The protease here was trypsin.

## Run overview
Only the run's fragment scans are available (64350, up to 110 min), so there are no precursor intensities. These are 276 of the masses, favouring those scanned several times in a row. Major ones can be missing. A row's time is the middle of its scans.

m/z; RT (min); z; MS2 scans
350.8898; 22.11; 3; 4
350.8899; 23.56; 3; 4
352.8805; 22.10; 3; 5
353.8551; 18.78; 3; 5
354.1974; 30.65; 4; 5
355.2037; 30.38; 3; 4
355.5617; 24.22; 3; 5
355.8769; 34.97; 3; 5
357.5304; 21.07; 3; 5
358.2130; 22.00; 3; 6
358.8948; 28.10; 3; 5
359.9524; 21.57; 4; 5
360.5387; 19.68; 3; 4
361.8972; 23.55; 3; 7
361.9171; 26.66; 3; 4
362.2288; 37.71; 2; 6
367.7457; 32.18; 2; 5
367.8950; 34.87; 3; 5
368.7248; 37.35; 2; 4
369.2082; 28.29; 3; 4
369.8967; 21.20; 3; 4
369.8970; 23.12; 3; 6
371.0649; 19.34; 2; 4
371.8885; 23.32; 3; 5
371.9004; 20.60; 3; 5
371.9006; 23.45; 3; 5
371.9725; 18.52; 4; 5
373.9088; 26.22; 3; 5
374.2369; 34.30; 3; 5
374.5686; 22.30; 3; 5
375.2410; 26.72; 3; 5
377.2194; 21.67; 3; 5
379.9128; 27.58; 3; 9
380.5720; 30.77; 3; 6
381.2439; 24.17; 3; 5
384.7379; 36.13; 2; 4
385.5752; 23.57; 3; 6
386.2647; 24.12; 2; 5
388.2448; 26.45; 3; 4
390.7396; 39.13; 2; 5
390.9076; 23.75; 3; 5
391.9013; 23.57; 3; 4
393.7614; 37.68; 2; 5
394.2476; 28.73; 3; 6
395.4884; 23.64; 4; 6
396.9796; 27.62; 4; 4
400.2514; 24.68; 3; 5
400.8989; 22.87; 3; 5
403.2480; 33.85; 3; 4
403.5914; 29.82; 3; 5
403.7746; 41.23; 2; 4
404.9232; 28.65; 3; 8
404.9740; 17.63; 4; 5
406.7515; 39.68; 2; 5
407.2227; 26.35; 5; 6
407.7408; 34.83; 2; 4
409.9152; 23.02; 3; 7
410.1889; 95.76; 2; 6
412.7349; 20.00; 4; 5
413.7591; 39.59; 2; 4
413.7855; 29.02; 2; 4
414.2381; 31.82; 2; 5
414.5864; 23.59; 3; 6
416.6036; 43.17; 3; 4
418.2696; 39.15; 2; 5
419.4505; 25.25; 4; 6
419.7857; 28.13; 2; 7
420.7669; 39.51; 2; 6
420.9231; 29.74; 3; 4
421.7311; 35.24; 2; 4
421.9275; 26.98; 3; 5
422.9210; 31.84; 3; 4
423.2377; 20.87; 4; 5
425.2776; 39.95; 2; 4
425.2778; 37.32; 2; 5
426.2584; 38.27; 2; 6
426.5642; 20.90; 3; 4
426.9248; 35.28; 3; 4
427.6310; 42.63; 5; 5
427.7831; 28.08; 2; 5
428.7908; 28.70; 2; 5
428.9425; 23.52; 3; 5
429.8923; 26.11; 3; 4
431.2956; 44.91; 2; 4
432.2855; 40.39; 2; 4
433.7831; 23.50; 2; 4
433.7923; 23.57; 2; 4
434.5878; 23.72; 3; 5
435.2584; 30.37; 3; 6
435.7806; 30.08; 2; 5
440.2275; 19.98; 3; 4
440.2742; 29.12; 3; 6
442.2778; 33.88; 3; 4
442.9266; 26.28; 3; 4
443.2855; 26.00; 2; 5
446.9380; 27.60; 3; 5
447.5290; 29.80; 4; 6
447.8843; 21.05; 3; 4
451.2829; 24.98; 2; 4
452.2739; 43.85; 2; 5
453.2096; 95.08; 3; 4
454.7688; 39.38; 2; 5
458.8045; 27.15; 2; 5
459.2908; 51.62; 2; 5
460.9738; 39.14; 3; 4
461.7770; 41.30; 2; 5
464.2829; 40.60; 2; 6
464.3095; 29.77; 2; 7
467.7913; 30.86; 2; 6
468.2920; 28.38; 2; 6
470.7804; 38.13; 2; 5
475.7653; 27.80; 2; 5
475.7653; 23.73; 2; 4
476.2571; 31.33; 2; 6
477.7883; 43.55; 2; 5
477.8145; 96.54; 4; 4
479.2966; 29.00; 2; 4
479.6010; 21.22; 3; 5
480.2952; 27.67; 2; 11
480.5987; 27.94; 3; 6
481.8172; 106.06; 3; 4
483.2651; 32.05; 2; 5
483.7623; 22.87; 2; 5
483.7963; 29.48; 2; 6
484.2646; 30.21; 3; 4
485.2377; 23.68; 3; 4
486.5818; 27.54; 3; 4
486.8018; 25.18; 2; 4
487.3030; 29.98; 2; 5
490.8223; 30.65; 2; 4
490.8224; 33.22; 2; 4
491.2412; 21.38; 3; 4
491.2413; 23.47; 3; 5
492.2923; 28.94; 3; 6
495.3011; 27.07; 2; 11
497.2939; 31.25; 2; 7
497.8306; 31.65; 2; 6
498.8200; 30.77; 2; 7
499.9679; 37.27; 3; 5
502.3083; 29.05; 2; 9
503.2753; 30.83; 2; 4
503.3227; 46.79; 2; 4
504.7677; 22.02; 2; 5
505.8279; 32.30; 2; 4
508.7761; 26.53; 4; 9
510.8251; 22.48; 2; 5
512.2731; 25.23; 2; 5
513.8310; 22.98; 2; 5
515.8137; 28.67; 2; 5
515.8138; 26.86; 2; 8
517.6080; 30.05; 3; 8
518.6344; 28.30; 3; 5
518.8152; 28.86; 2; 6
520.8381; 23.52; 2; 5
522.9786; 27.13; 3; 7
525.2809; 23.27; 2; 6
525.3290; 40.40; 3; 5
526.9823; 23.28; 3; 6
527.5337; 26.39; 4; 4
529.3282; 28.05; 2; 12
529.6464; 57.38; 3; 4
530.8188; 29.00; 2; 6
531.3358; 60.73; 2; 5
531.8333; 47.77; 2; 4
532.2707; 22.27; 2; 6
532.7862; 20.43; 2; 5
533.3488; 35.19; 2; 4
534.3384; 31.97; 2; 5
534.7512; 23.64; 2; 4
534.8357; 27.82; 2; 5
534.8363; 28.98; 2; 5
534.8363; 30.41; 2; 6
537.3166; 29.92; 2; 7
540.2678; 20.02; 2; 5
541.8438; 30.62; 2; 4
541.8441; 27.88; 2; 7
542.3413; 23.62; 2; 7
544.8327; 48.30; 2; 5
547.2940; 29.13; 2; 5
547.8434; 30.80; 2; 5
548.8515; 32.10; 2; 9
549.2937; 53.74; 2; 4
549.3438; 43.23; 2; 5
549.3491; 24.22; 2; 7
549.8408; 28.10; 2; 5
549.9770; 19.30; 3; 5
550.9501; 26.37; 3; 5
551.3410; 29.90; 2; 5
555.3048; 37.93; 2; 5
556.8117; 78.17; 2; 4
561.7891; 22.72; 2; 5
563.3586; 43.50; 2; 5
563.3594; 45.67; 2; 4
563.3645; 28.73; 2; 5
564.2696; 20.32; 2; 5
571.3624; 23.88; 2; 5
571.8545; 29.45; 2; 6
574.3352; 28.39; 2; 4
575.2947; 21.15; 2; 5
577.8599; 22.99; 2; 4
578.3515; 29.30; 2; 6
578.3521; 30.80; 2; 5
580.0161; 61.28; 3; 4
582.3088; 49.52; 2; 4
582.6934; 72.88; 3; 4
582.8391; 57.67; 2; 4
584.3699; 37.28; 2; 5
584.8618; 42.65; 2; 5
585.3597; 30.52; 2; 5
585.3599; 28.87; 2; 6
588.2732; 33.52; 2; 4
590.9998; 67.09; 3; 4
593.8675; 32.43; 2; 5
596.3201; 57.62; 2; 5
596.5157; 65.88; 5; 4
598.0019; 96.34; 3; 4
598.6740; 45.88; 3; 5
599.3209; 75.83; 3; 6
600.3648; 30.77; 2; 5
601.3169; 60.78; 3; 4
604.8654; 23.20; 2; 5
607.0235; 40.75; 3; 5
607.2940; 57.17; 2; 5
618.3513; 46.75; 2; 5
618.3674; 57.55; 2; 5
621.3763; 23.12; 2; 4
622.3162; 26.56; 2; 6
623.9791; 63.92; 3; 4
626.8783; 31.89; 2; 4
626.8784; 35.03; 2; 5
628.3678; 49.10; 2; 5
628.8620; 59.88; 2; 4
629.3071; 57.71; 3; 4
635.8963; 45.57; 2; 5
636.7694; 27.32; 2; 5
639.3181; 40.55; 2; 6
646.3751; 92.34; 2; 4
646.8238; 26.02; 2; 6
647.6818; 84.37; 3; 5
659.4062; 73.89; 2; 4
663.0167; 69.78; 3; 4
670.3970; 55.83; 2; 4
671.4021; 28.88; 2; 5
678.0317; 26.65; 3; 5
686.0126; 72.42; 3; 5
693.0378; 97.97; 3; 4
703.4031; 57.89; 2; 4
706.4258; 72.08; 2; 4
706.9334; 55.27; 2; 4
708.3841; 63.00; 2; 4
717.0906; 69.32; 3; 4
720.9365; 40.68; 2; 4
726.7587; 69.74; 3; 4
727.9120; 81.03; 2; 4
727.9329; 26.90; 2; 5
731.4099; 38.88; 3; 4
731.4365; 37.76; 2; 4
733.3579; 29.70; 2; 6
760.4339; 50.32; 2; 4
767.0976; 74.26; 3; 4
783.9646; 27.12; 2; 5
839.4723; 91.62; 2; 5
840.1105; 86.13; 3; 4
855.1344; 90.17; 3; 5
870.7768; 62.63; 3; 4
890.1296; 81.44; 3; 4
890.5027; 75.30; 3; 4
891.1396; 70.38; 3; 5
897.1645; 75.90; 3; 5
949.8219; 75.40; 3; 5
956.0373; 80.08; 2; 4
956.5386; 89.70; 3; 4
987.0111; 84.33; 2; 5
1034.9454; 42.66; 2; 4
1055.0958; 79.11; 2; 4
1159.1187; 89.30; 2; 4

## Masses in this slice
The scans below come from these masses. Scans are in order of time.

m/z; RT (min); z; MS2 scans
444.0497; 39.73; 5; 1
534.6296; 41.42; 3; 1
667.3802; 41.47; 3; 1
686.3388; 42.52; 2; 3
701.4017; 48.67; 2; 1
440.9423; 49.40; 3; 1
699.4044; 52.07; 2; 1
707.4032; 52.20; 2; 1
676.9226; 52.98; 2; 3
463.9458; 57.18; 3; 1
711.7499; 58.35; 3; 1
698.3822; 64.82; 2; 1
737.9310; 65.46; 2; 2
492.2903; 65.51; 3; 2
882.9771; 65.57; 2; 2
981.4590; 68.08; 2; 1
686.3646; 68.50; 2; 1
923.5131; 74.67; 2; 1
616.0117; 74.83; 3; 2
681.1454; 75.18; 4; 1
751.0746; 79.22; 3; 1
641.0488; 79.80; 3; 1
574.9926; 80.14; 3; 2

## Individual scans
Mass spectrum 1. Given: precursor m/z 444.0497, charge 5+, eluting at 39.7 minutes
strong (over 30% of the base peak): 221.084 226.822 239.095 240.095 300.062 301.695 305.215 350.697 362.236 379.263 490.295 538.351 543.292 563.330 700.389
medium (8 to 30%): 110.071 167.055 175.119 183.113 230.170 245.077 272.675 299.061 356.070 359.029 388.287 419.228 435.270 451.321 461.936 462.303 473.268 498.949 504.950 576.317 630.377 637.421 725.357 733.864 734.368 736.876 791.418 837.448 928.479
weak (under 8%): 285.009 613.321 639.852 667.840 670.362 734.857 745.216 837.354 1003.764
Best match: [TMTpro]-GQVDENK[TMTpro]HHGALFR (0.99)
Peaks accounted for:
| m/z | ion |
|---|---|
| 110.07 | immonium H |
| 175.12 | y1+ |
| 245.08 | internal DE |
| 305.22 | cleaved tag |
| 350.70 | y6++ |
| 362.24 | b1+ |
| 419.23 | y7++ |
| 435.27 | y3+ |
| 461.94 | y9+++ |
| 462.30 | a2+ |
| 473.27 | b2-NH3+ |
| 490.30 | b2+ |
| 504.95 | y10+++ |
| 543.29 | y11+++ |
| 563.33 | y5+ |
| 576.32 | y12+++ |
| 700.39 | y6+ |
| 791.42 | internal DENK[TMTpro] |
| 837.45 | y7+ |

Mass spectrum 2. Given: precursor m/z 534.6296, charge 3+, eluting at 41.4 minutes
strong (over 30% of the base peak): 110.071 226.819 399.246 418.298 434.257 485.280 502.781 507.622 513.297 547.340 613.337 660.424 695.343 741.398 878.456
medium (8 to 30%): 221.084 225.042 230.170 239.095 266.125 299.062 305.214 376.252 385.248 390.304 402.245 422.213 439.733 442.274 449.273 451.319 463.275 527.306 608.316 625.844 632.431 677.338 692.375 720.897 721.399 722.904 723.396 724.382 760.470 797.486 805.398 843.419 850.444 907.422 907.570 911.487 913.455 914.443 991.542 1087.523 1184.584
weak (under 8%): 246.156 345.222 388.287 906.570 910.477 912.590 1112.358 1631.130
Best match: [TMTpro]-EIIHQQM[Oxidation]GGLR (0.99)
Peaks accounted for:
| m/z | ion |
|---|---|
| 110.07 | immonium H |
| 305.21 | cleaved tag |
| 345.22 | y3+ |
| 399.25 | b4++ |
| 402.25 | y4+ |
| 434.26 | b1+ |
| 463.28 | b5++ |
| 485.28 | y5-CH4SO+ |
| 513.30 | precursor-CH4SO+++ |
| 527.31 | b6++ |
| 547.34 | b2+ |
| 613.34 | y6-CH4SO+ |
| 632.43 | a3+ |
| 660.42 | b3+ |
| 677.34 | y6+ |
| 741.40 | y7-CH4SO+ |
| 797.49 | b4+ |
| 805.40 | y7+ |
| 878.46 | y8-CH4SO+ |
| 991.54 | y9-CH4SO+ |

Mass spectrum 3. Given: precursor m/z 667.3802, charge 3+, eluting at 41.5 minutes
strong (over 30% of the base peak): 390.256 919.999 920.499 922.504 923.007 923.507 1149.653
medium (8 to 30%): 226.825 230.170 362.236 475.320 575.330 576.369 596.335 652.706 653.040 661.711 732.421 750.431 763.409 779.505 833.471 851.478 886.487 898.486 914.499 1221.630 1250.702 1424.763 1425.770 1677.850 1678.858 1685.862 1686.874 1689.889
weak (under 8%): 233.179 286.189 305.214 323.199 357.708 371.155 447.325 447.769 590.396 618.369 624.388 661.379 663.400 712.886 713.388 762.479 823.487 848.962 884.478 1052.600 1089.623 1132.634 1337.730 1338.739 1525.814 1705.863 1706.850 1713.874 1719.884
Best match: [TMTpro]-GLTSSTPTGDATK[TMTpro]R (0.99)
Peaks accounted for:
| m/z | ion |
|---|---|
| 305.21 | cleaved tag |
| 362.24 | b1+ |
| 371.16 | internal PTGD |
| 390.26 | y4++ |
| 447.33 | a2+ |
| 447.77 | y5++ |
| 475.32 | b2+ |
| 575.33 | y8++ |
| 576.37 | b3+ |
| 590.40 | y2-NH3+ |
| 661.38 | precursor-H2O+++ |
| 661.71 | precursor-H2O+++ iso1 |
| 663.40 | b4+ |
| 712.89 | y11++ |
| 713.39 | y11++ iso1 |
| 732.42 | b5-H2O+ |
| 750.43 | b5+ |
| 762.48 | y4-NH3+ |
| 763.41 | y12++ |
| 779.51 | y4+ |
| 823.49 | a6+ |
| 833.47 | b6-H2O+ |
| 851.48 | b6+ |
| 1052.60 | y7+ |
| 1132.63 | y8-NH3+ |
| 1149.65 | y8+ |
| 1221.63 | b10+ |
| 1250.70 | y9+ |
| 1337.73 | y10+ |
| 1338.74 | y10+ iso1 |
| 1424.76 | y11+ |
| 1425.77 | y11+ iso1 |
| 1525.81 | y12+ |

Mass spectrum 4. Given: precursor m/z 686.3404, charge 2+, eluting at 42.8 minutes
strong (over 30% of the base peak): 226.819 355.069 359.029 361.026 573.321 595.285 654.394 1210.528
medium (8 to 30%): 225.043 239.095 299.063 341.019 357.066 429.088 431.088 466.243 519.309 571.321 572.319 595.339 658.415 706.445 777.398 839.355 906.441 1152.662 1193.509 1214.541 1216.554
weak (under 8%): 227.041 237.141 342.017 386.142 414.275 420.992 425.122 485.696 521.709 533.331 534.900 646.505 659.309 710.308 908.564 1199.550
Best match: [TMTpro]-LDEDEQYR (0.90)
Peaks accounted for:
| m/z | ion |
|---|---|
| 466.24 | y3+ |
| 533.33 | b2+ |
| 595.29 | y4+ |
| 710.31 | y5+ |
| 777.40 | b4+ |
| 839.36 | y6+ |
| 906.44 | b5+ |

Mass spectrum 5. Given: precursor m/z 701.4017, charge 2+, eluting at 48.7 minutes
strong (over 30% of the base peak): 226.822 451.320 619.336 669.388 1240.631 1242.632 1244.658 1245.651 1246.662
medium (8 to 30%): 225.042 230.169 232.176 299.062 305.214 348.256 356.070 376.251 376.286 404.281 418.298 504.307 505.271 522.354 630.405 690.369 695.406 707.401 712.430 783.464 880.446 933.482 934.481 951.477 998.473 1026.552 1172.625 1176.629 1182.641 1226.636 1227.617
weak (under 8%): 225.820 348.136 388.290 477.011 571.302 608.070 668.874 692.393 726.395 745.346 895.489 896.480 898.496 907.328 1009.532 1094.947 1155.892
Best match: [TMTpro]-AQDAW[Trp->Kynurenin]AK[TMTpro] (0.90)
Peaks accounted for:
| m/z | ion |
|---|---|
| 305.21 | cleaved tag |
| 348.26 | a1+ |
| 376.25 | b1+ |
| 451.32 | y1+ |
| 504.31 | b2+ |
| 505.27 | y6-NH3++ |
| 522.35 | y2+ |
| 619.34 | b3+ |
| 690.37 | b4+ |
| 692.39 | precursor-H2O++ |
| 695.41 | y3-NH3+ |
| 712.43 | y3+ |
| 783.46 | y4+ |
| 880.45 | b5+ |
| 898.50 | y5+ |
| 933.48 | b6-H2O+ |
| 934.48 | b6-H2O+ iso1 |
| 951.48 | b6+ |
| 1009.53 | y6-NH3+ |
| 1026.55 | y6+ |

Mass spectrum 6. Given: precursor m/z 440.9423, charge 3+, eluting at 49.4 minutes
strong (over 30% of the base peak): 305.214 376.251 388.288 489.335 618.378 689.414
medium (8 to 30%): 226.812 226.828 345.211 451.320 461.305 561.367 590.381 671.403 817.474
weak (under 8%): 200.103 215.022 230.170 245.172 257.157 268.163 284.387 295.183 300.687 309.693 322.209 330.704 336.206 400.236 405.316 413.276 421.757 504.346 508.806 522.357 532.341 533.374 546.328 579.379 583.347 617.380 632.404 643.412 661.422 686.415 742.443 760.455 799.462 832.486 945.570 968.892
Best match: unidentified

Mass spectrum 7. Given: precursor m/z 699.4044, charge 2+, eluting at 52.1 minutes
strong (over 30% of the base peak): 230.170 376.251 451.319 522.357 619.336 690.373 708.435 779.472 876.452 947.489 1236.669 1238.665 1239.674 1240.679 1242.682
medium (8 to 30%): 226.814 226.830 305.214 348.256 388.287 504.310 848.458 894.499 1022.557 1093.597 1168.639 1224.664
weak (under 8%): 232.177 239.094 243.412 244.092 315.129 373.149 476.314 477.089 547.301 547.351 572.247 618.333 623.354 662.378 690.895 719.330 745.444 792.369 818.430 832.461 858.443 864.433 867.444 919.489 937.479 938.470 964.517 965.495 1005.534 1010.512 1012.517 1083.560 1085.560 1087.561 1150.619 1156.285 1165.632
Against scan 5, this peptide measures about 3.99 Da lighter. The peaks in common include that scan's b1+, b2+, b3+, b4+, y1+ and y2+. Moved by the same mass: that scan's b5+ to 876.45, b6+ to 947.49, y3+ to 708.44, y4+ to 779.47, y5+ to 894.50.
Best match: [TMTpro]-AQDAWAK[TMTpro] (0.99)
Peaks accounted for:
| m/z | ion |
|---|---|
| 244.09 | internal QD |
| 305.21 | cleaved tag |
| 315.13 | internal QDA |
| 348.26 | a1+ |
| 373.15 | internal DAW |
| 376.25 | b1+ |
| 451.32 | y1+ |
| 476.31 | a2+ |
| 504.31 | b2+ |
| 522.36 | y2+ |
| 619.34 | b3+ |
| 662.38 | a4+ |
| 690.37 | b4+ |
| 690.90 | precursor-NH3++ |
| 708.44 | y3+ |
| 779.47 | y4+ |
| 848.46 | a5+ |
| 858.44 | b5-H2O+ |
| 876.45 | b5+ |
| 894.50 | y5+ |
| 919.49 | a6+ |
| 947.49 | b6+ |
| 1005.53 | y6-NH3+ |
| 1022.56 | y6+ |

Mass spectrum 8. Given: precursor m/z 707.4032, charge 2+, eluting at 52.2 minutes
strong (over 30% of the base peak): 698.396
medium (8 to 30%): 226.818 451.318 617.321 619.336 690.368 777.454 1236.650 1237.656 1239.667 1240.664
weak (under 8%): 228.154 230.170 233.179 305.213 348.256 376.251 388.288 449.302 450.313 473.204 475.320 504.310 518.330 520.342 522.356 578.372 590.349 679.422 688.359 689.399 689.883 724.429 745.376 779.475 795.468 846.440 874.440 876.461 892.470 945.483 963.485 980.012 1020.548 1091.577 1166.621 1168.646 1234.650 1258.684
Against scan 7, this peptide measures about 16.00 Da heavier. Recurring here: scan 7's b1+, b2+, b3+, b4+, y1+ and y2+. Shifted by that mass: scan 7's b6+ to 963.49, y3+ to 724.43, y4+ to 795.47.
Best match: [TMTpro]-AQDAW[Oxidation]AK[TMTpro] (0.75)
Peaks accounted for:
| m/z | ion |
|---|---|
| 305.21 | cleaved tag |
| 348.26 | a1+ |
| 376.25 | b1+ |
| 451.32 | y1+ |
| 504.31 | b2+ |
| 522.36 | y2+ |
| 619.34 | b3+ |
| 690.37 | b4+ |
| 698.40 | precursor-H2O++ |
| 724.43 | y3+ |
| 777.45 | y4-H2O+ |
| 795.47 | y4+ |
| 874.44 | b5-H2O+ |
| 963.49 | b6+ |
| 1020.55 | y6-H2O+ |

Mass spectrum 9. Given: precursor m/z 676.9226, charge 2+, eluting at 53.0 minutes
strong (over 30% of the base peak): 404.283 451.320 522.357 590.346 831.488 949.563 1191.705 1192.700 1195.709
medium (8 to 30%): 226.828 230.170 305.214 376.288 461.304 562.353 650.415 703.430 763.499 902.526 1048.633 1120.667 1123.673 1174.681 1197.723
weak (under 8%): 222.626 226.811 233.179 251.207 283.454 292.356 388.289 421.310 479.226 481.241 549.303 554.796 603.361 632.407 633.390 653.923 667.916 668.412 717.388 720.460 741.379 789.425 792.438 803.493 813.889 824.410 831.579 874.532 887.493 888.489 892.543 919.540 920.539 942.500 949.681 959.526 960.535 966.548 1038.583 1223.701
Best match: [TMTpro]-VGELQAK[TMTpro] (0.99)
Peaks accounted for:
| m/z | ion |
|---|---|
| 305.21 | cleaved tag |
| 376.29 | a1+ |
| 404.28 | b1+ |
| 451.32 | y1+ |
| 461.30 | b2+ |
| 522.36 | y2+ |
| 562.35 | a3+ |
| 590.35 | b3+ |
| 632.41 | y3-H2O+ |
| 633.39 | y3-NH3+ |
| 650.42 | y3+ |
| 667.92 | precursor-H2O++ |
| 668.41 | precursor-NH3++ |
| 703.43 | b4+ |
| 763.50 | y4+ |
| 803.49 | a5+ |
| 831.49 | b5+ |
| 874.53 | y5-H2O+ |
| 892.54 | y5+ |
| 902.53 | b6+ |
| 949.56 | y6+ |

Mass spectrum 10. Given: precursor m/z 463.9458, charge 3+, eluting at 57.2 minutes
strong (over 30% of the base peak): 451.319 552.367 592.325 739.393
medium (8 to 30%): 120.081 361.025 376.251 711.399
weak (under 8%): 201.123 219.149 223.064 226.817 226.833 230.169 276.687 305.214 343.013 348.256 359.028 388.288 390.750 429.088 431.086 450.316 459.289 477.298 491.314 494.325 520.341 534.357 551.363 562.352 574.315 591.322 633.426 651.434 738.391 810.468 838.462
Best match: [TMTpro]-ATDFVTK[TMTpro] (0.99)
Peaks accounted for:
| m/z | ion |
|---|---|
| 120.08 | immonium F |
| 201.12 | internal VT |
| 276.69 | y2++ |
| 305.21 | cleaved tag |
| 348.26 | a1+ |
| 376.25 | b1+ |
| 390.75 | y4-H2O++ |
| 451.32 | y1+ |
| 459.29 | b2-H2O+ |
| 477.30 | b2+ |
| 534.36 | y2-H2O+ |
| 552.37 | y2+ |
| 574.32 | b3-H2O+ |
| 592.33 | b3+ |
| 633.43 | y3-H2O+ |
| 651.43 | y3+ |
| 711.40 | a4+ |
| 739.39 | b4+ |
| 810.47 | a5+ |
| 838.46 | b5+ |

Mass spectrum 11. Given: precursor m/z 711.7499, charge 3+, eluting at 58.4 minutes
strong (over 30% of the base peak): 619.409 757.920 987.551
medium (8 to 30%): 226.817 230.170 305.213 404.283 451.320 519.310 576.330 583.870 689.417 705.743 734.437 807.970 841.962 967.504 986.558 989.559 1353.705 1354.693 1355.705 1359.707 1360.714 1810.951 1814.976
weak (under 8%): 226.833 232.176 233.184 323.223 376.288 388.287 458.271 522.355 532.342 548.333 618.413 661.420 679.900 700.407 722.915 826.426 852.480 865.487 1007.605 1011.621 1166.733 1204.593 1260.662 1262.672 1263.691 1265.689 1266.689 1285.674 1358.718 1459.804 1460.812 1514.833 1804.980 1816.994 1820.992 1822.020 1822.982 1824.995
Best match: [TMTpro]-VDGIYDK[TMTpro]DPAK[TMTpro] (0.99)
Peaks accounted for:
| m/z | ion |
|---|---|
| 305.21 | cleaved tag |
| 376.29 | a1+ |
| 404.28 | b1+ |
| 451.32 | y1+ |
| 519.31 | b2+ |
| 522.36 | y2+ |
| 548.33 | a3+ |
| 576.33 | b3+ |
| 583.87 | y5++ |
| 619.41 | y3+ |
| 661.42 | a4+ |
| 689.42 | b4+ |
| 700.41 | b7++ |
| 705.74 | precursor-H2O+++ |
| 722.92 | y7++ |
| 734.44 | y4+ |
| 757.92 | b8++ |
| 807.97 | y9++ |
| 826.43 | internal YDK[TMTpro]D |
| 841.96 | b10++ |
| 852.48 | b5+ |
| 865.49 | y10++ |
| 967.50 | b6+ |
| 1166.73 | y5+ |
| 1514.83 | b8+ |

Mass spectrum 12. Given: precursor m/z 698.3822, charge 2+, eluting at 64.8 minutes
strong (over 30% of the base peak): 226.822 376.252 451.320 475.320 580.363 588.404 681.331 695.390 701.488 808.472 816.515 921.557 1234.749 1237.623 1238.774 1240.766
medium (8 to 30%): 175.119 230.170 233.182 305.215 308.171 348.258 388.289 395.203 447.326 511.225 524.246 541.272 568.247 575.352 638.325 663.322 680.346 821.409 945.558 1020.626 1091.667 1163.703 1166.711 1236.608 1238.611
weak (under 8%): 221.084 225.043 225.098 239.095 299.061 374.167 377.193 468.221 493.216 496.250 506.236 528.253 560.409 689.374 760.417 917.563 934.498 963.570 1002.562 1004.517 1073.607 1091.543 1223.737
Best match: [TMTpro]-SNWELSSLR (0.90)
Peaks accounted for:
| m/z | ion |
|---|---|
| 175.12 | y1+ |
| 305.22 | cleaved tag |
| 575.35 | y5+ |
| 689.37 | precursor-H2O++ |
| 821.41 | b4+ |
| 934.50 | b5+ |
| 1004.52 | y8+ |
| 1091.54 | b7-NH3+ |
Looks chimeric with: [TMTpro]-AVLLDEK[TMTpro], 2+, precursor 698.44. Ions: y1+ 451.32, b2+ 475.32, y2+ 580.36, b3+ 588.40, y3+ 695.39, b4+ 701.49, y4+ 808.47, b5+ 816.52, y5+ 921.56, b6+ 945.56, y6+ 1020.63

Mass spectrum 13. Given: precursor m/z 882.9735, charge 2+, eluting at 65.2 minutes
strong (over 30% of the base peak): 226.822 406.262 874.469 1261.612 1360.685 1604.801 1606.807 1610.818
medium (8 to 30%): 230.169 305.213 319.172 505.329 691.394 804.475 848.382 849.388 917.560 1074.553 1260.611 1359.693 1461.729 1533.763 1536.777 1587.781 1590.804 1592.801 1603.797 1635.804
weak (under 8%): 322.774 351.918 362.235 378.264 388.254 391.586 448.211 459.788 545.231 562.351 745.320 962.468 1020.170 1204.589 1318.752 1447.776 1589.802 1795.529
Best match: [TMTpro]-TVGELLSQANEGSR (0.99)
Peaks accounted for:
| m/z | ion |
|---|---|
| 305.21 | cleaved tag |
| 319.17 | y3+ |
| 378.26 | a1+ |
| 406.26 | b1+ |
| 448.21 | y4+ |
| 505.33 | b2+ |
| 545.23 | y5-NH3+ |
| 562.35 | b3+ |
| 691.39 | b4+ |
| 804.48 | b5+ |
| 848.38 | y8+ |
| 917.56 | b6+ |
| 1074.55 | y10+ |
| 1260.61 | y12+ |
| 1359.69 | y13+ |

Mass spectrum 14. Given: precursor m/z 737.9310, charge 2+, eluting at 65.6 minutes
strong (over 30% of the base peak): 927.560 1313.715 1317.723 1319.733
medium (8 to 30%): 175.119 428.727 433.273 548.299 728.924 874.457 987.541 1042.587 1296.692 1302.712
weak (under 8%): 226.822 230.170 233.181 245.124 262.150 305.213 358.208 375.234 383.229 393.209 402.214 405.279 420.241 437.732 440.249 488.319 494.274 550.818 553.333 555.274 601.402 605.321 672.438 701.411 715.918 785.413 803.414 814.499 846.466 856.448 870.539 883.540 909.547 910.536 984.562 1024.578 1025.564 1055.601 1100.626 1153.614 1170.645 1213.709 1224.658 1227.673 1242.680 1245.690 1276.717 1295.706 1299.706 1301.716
Best match: [TMTpro]-QDGPTALILSR (0.99)
Peaks accounted for:
| m/z | ion |
|---|---|
| 175.12 | y1+ |
| 245.12 | y2-NH3+ |
| 262.15 | y2+ |
| 305.21 | cleaved tag |
| 358.21 | y3-NH3+ |
| 375.23 | y3+ |
| 383.23 | internal PTAL |
| 405.28 | a1+ |
| 433.27 | b1+ |
| 488.32 | y4+ |
| 548.30 | b2+ |
| 601.40 | y5+ |
| 605.32 | b3+ |
| 672.44 | y6+ |
| 728.92 | precursor-H2O++ |
| 785.41 | b5-H2O+ |
| 803.41 | b5+ |
| 846.47 | a6+ |
| 856.45 | b6-H2O+ |
| 870.54 | y8+ |
| 874.46 | b6+ |
| 909.55 | y9-H2O+ |
| 910.54 | y9-NH3+ |
| 927.56 | y9+ |
| 987.54 | b7+ |
| 1024.58 | y10-H2O+ |
| 1025.56 | y10-NH3+ |
| 1042.59 | y10+ |
| 1100.63 | b8+ |
| 1213.71 | b9+ |

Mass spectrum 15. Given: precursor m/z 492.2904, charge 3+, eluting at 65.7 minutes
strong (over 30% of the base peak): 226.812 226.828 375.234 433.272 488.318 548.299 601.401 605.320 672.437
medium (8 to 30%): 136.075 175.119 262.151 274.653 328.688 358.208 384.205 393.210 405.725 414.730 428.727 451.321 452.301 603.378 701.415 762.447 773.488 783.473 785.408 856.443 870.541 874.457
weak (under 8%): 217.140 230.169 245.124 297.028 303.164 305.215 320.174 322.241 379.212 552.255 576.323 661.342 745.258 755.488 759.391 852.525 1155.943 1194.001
The same neutral mass as scan 14, in a different charge state and at about the same time. The peaks in common include scan 14's b6+, y1+, y2+, y3+, y4+, y5+, y6+ and y8+.
Best match: [TMTpro]-QDGPTALILSR (0.99)
Peaks accounted for:
| m/z | ion |
|---|---|
| 175.12 | y1+ |
| 245.12 | y2-NH3+ |
| 262.15 | y2+ |
| 305.22 | cleaved tag |
| 358.21 | y3-NH3+ |
| 375.23 | y3+ |
| 433.27 | b1+ |
| 488.32 | y4+ |
| 548.30 | b2+ |
| 601.40 | y5+ |
| 605.32 | b3+ |
| 672.44 | y6+ |
| 773.49 | y7+ |
| 785.41 | b5-H2O+ |
| 852.53 | y8-H2O+ |
| 856.44 | b6-H2O+ |
| 870.54 | y8+ |
| 874.46 | b6+ |

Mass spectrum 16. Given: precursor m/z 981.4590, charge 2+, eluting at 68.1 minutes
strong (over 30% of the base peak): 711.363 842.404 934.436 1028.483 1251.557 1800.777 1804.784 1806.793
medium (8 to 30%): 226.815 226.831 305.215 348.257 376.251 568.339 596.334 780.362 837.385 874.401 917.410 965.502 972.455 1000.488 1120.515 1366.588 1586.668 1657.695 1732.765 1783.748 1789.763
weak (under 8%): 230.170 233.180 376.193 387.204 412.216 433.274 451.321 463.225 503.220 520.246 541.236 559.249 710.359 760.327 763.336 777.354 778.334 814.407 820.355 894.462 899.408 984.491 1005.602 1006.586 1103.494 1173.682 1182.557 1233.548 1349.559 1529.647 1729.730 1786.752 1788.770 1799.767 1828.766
Best match: [TMTpro]-AGYDMWPGPYGSGGSR (0.99)
Peaks accounted for:
| m/z | ion |
|---|---|
| 305.22 | cleaved tag |
| 348.26 | a1+ |
| 376.19 | y4+ |
| 376.25 | b1+ |
| 433.27 | b2+ |
| 463.23 | y5+ |
| 503.22 | y6-NH3+ |
| 520.25 | y6+ |
| 559.25 | internal PGPYGS |
| 568.34 | a3+ |
| 596.33 | b3+ |
| 711.36 | b4+ |
| 763.34 | y8-NH3+ |
| 780.36 | y8+ |
| 814.41 | a5+ |
| 820.36 | y9-NH3+ |
| 837.39 | y9+ |
| 842.40 | b5+ |
| 917.41 | y10-NH3+ |
| 934.44 | y10+ |
| 972.46 | precursor-H2O++ |
| 1000.49 | a6+ |
| 1028.48 | b6+ |
| 1103.49 | y11-NH3+ |
| 1120.52 | y11+ |
| 1182.56 | b8+ |
| 1233.55 | y12-H2O+ |
| 1251.56 | y12+ |
| 1349.56 | y13-NH3+ |
| 1366.59 | y13+ |
| 1529.65 | y14+ |
| 1586.67 | y15+ |

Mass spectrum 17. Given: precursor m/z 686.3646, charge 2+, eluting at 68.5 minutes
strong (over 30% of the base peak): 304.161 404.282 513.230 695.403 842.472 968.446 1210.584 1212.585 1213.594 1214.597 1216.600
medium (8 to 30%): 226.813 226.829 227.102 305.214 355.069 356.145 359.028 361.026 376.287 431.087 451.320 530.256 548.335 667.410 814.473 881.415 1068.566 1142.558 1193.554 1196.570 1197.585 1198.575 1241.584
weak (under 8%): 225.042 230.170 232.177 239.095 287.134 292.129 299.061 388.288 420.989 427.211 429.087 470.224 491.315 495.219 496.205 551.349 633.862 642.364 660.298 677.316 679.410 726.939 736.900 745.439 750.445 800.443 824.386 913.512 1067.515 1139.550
Best match: [TMTpro]-VSGFFPEER (0.99)
Peaks accounted for:
| m/z | ion |
|---|---|
| 287.13 | y2-NH3+ |
| 292.13 | internal SGF |
| 304.16 | y2+ |
| 305.21 | cleaved tag |
| 356.15 | internal PEE |
| 376.29 | a1+ |
| 404.28 | b1+ |
| 491.32 | b2+ |
| 513.23 | y4-NH3+ |
| 530.26 | y4+ |
| 548.34 | b3+ |
| 660.30 | y5-NH3+ |
| 667.41 | a4+ |
| 695.40 | b4+ |
| 814.47 | a5+ |
| 824.39 | y6+ |
| 842.47 | b5+ |
| 881.42 | y7+ |
| 968.45 | y8+ |
| 1068.57 | b7+ |

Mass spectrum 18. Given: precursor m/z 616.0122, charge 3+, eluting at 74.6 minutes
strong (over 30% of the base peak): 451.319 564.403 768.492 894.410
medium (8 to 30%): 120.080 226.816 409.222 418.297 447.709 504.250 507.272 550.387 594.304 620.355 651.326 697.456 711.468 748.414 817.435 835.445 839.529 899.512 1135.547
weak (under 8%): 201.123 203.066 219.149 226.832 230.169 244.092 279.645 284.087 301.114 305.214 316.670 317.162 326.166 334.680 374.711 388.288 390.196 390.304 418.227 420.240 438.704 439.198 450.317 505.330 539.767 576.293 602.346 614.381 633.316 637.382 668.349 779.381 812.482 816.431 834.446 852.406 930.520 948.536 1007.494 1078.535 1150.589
Best match: [TMTpro]-DSSGQDLAGFLK[TMTpro] (0.99)
Peaks accounted for:
| m/z | ion |
|---|---|
| 120.08 | immonium F |
| 244.09 | internal QD |
| 301.11 | internal GQD |
| 305.21 | cleaved tag |
| 420.24 | b1+ |
| 451.32 | y1+ |
| 507.27 | b2+ |
| 564.40 | y2+ |
| 576.29 | b3-H2O+ |
| 594.30 | b3+ |
| 633.32 | b4-H2O+ |
| 651.33 | b4+ |
| 711.47 | y3+ |
| 768.49 | y4+ |
| 779.38 | b5+ |
| 839.53 | y5+ |
| 894.41 | b6+ |
| 1007.49 | b7+ |
| 1078.54 | b8+ |
| 1135.55 | b9+ |

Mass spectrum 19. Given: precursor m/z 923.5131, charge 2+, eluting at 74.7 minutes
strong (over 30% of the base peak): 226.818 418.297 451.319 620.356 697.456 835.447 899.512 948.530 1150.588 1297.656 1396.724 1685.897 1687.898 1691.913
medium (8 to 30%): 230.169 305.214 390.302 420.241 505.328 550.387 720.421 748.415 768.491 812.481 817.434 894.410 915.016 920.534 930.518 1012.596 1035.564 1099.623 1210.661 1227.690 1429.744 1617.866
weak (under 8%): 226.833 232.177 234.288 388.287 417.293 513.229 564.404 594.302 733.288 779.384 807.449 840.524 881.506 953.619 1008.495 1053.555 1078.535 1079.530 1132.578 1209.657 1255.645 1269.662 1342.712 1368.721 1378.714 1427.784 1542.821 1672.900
Same neutral mass as scan 18, at another charge and at about the same time. The peaks in common include scan 18's b1+, b3+, b5+, b6+, b8+, y1+, y2+ and y4+.
Best match: [TMTpro]-DSSGQDLAGFLK[TMTpro] (0.90)
Peaks accounted for:
| m/z | ion |
|---|---|
| 305.21 | cleaved tag |
| 420.24 | b1+ |
| 451.32 | y1+ |
| 564.40 | y2+ |
| 594.30 | b3+ |
| 768.49 | y4+ |
| 779.38 | b5+ |
| 894.41 | b6+ |
| 1078.54 | b8+ |

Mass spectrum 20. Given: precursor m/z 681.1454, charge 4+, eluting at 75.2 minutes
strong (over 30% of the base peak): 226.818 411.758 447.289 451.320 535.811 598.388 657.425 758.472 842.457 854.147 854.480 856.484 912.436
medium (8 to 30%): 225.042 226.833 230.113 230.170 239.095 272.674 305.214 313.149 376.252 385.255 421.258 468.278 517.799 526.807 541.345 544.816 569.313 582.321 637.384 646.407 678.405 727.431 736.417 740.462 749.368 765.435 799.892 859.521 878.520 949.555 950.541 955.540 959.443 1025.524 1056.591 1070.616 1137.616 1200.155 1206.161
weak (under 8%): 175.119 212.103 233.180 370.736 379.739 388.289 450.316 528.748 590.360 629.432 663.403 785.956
Best match: [TMTpro]-EIK[TMTpro]EAYEVLTDSQK[TMTpro]R (0.90)
Peaks accounted for:
| m/z | ion |
|---|---|
| 175.12 | y1+ |
| 305.21 | cleaved tag |
| 411.76 | y4++ |
| 590.36 | b5++ |
| 736.42 | b7++ |
| 785.96 | b8++ |
| 950.54 | b11++ |
Looks chimeric with: [TMTpro]-AAPLTTQTIDEFK[TMTpro], 3+, precursor 681.73. Ions: b2+ 447.29, y1+ 451.32, y2+ 598.39, b4+ 657.43, y3+ 727.43, b5+ 758.47, y4+ 842.46, b6+ 859.52, y5+ 955.54, y6+ 1056.59

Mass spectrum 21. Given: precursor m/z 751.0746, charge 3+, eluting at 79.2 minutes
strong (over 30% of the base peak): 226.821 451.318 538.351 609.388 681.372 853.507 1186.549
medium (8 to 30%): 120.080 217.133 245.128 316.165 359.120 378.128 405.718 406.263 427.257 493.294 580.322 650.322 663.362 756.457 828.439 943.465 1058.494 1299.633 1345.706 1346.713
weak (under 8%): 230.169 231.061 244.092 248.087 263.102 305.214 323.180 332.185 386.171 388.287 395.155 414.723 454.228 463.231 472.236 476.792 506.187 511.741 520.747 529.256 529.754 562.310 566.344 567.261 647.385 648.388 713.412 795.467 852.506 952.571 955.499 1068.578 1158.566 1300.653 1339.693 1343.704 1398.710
Best match: [TMTpro]-TSSTFDDQLVPFASK[TMTpro] (0.99)
Peaks accounted for:
| m/z | ion |
|---|---|
| 120.08 | immonium F |
| 217.13 | internal PF-CO |
| 231.06 | internal DD |
| 244.09 | internal DQ |
| 245.13 | internal PF |
| 263.10 | internal FD |
| 305.21 | cleaved tag |
| 316.17 | internal PFA |
| 359.12 | internal DDQ |
| 378.13 | internal FDD |
| 406.26 | b1+ |
| 427.26 | y5++ |
| 451.32 | y1+ |
| 476.79 | y6++ |
| 493.29 | b2+ |
| 506.19 | internal FDDQ |
| 538.35 | y2+ |
| 562.31 | b3-H2O+ |
| 580.32 | b3+ |
| 609.39 | y3+ |
| 663.36 | b4-H2O+ |
| 681.37 | b4+ |
| 756.46 | y4+ |
| 828.44 | b5+ |
| 853.51 | y5+ |
| 943.47 | b6+ |
| 952.57 | y6+ |
| 1058.49 | b7+ |
| 1186.55 | b8+ |
| 1299.63 | b9+ |
| 1398.71 | b10+ |

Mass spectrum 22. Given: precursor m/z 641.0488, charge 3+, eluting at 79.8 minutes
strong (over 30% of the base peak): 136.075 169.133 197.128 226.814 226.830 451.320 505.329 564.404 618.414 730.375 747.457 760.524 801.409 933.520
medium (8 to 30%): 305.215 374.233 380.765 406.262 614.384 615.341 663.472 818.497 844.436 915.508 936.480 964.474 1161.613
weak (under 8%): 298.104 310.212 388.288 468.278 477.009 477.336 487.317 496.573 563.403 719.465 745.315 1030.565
Best match: [TMTpro]-TVLEADPMPVIK[TMTpro] (0.99)
Peaks accounted for:
| m/z | ion |
|---|---|
| 169.13 | internal PV-CO |
| 197.13 | internal PV |
| 305.22 | cleaved tag |
| 310.21 | internal PVI |
| 380.77 | y4++ |
| 406.26 | b1+ |
| 451.32 | y1+ |
| 477.34 | a2+ |
| 487.32 | b2-H2O+ |
| 505.33 | b2+ |
| 564.40 | y2+ |
| 618.41 | b3+ |
| 663.47 | y3+ |
| 719.47 | a4+ |
| 747.46 | b4+ |
| 760.52 | y4+ |
| 818.50 | b5+ |
| 915.51 | b6-H2O+ |
| 933.52 | b6+ |
| 1030.57 | b7+ |
| 1161.61 | b8+ |

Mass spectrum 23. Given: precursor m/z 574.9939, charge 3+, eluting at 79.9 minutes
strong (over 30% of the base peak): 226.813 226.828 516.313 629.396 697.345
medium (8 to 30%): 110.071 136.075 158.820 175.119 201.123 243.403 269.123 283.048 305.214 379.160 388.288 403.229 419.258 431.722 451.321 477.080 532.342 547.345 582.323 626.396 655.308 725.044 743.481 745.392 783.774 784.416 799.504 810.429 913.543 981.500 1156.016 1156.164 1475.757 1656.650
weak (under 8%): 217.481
Best match: [TMTpro]-GGYDINGLILVER (0.99)
Peaks accounted for:
| m/z | ion |
|---|---|
| 136.08 | immonium Y |
| 175.12 | y1+ |
| 305.21 | cleaved tag |
| 403.23 | y3+ |
| 419.26 | b2+ |
| 516.31 | y4+ |
| 582.32 | b3+ |
| 629.40 | y5+ |
| 697.35 | b4+ |
| 799.50 | y7+ |
| 810.43 | b5+ |
| 913.54 | y8+ |
| 981.50 | b7+ |

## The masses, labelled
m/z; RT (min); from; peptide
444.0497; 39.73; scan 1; [TMTpro]-GQVDENK[TMTpro]HHGALFR
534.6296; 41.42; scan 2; [TMTpro]-EIIHQQM[Oxidation]GGLR
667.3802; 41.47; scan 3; [TMTpro]-GLTSSTPTGDATK[TMTpro]R
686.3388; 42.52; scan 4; [TMTpro]-LDEDEQYR
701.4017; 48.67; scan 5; [TMTpro]-AQDAW[Trp->Kynurenin]AK[TMTpro]
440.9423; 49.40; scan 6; unknown
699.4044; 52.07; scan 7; [TMTpro]-AQDAWAK[TMTpro]
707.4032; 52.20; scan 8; [TMTpro]-AQDAW[Oxidation]AK[TMTpro] (uncertain)
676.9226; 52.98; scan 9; [TMTpro]-VGELQAK[TMTpro]
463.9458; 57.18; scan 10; [TMTpro]-ATDFVTK[TMTpro]
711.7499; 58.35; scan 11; [TMTpro]-VDGIYDK[TMTpro]DPAK[TMTpro]
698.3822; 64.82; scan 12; [TMTpro]-SNWELSSLR
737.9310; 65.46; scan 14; [TMTpro]-QDGPTALILSR
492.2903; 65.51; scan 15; [TMTpro]-QDGPTALILSR
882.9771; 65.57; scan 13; [TMTpro]-TVGELLSQANEGSR
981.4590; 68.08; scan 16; [TMTpro]-AGYDMWPGPYGSGGSR
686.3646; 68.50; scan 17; [TMTpro]-VSGFFPEER
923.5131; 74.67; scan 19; [TMTpro]-DSSGQDLAGFLK[TMTpro]
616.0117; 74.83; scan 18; [TMTpro]-DSSGQDLAGFLK[TMTpro]
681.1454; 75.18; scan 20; [TMTpro]-EIK[TMTpro]EAYEVLTDSQK[TMTpro]R
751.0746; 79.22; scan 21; [TMTpro]-TSSTFDDQLVPFASK[TMTpro]
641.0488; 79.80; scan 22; [TMTpro]-TVLEADPMPVIK[TMTpro]
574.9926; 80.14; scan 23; [TMTpro]-GGYDINGLILVER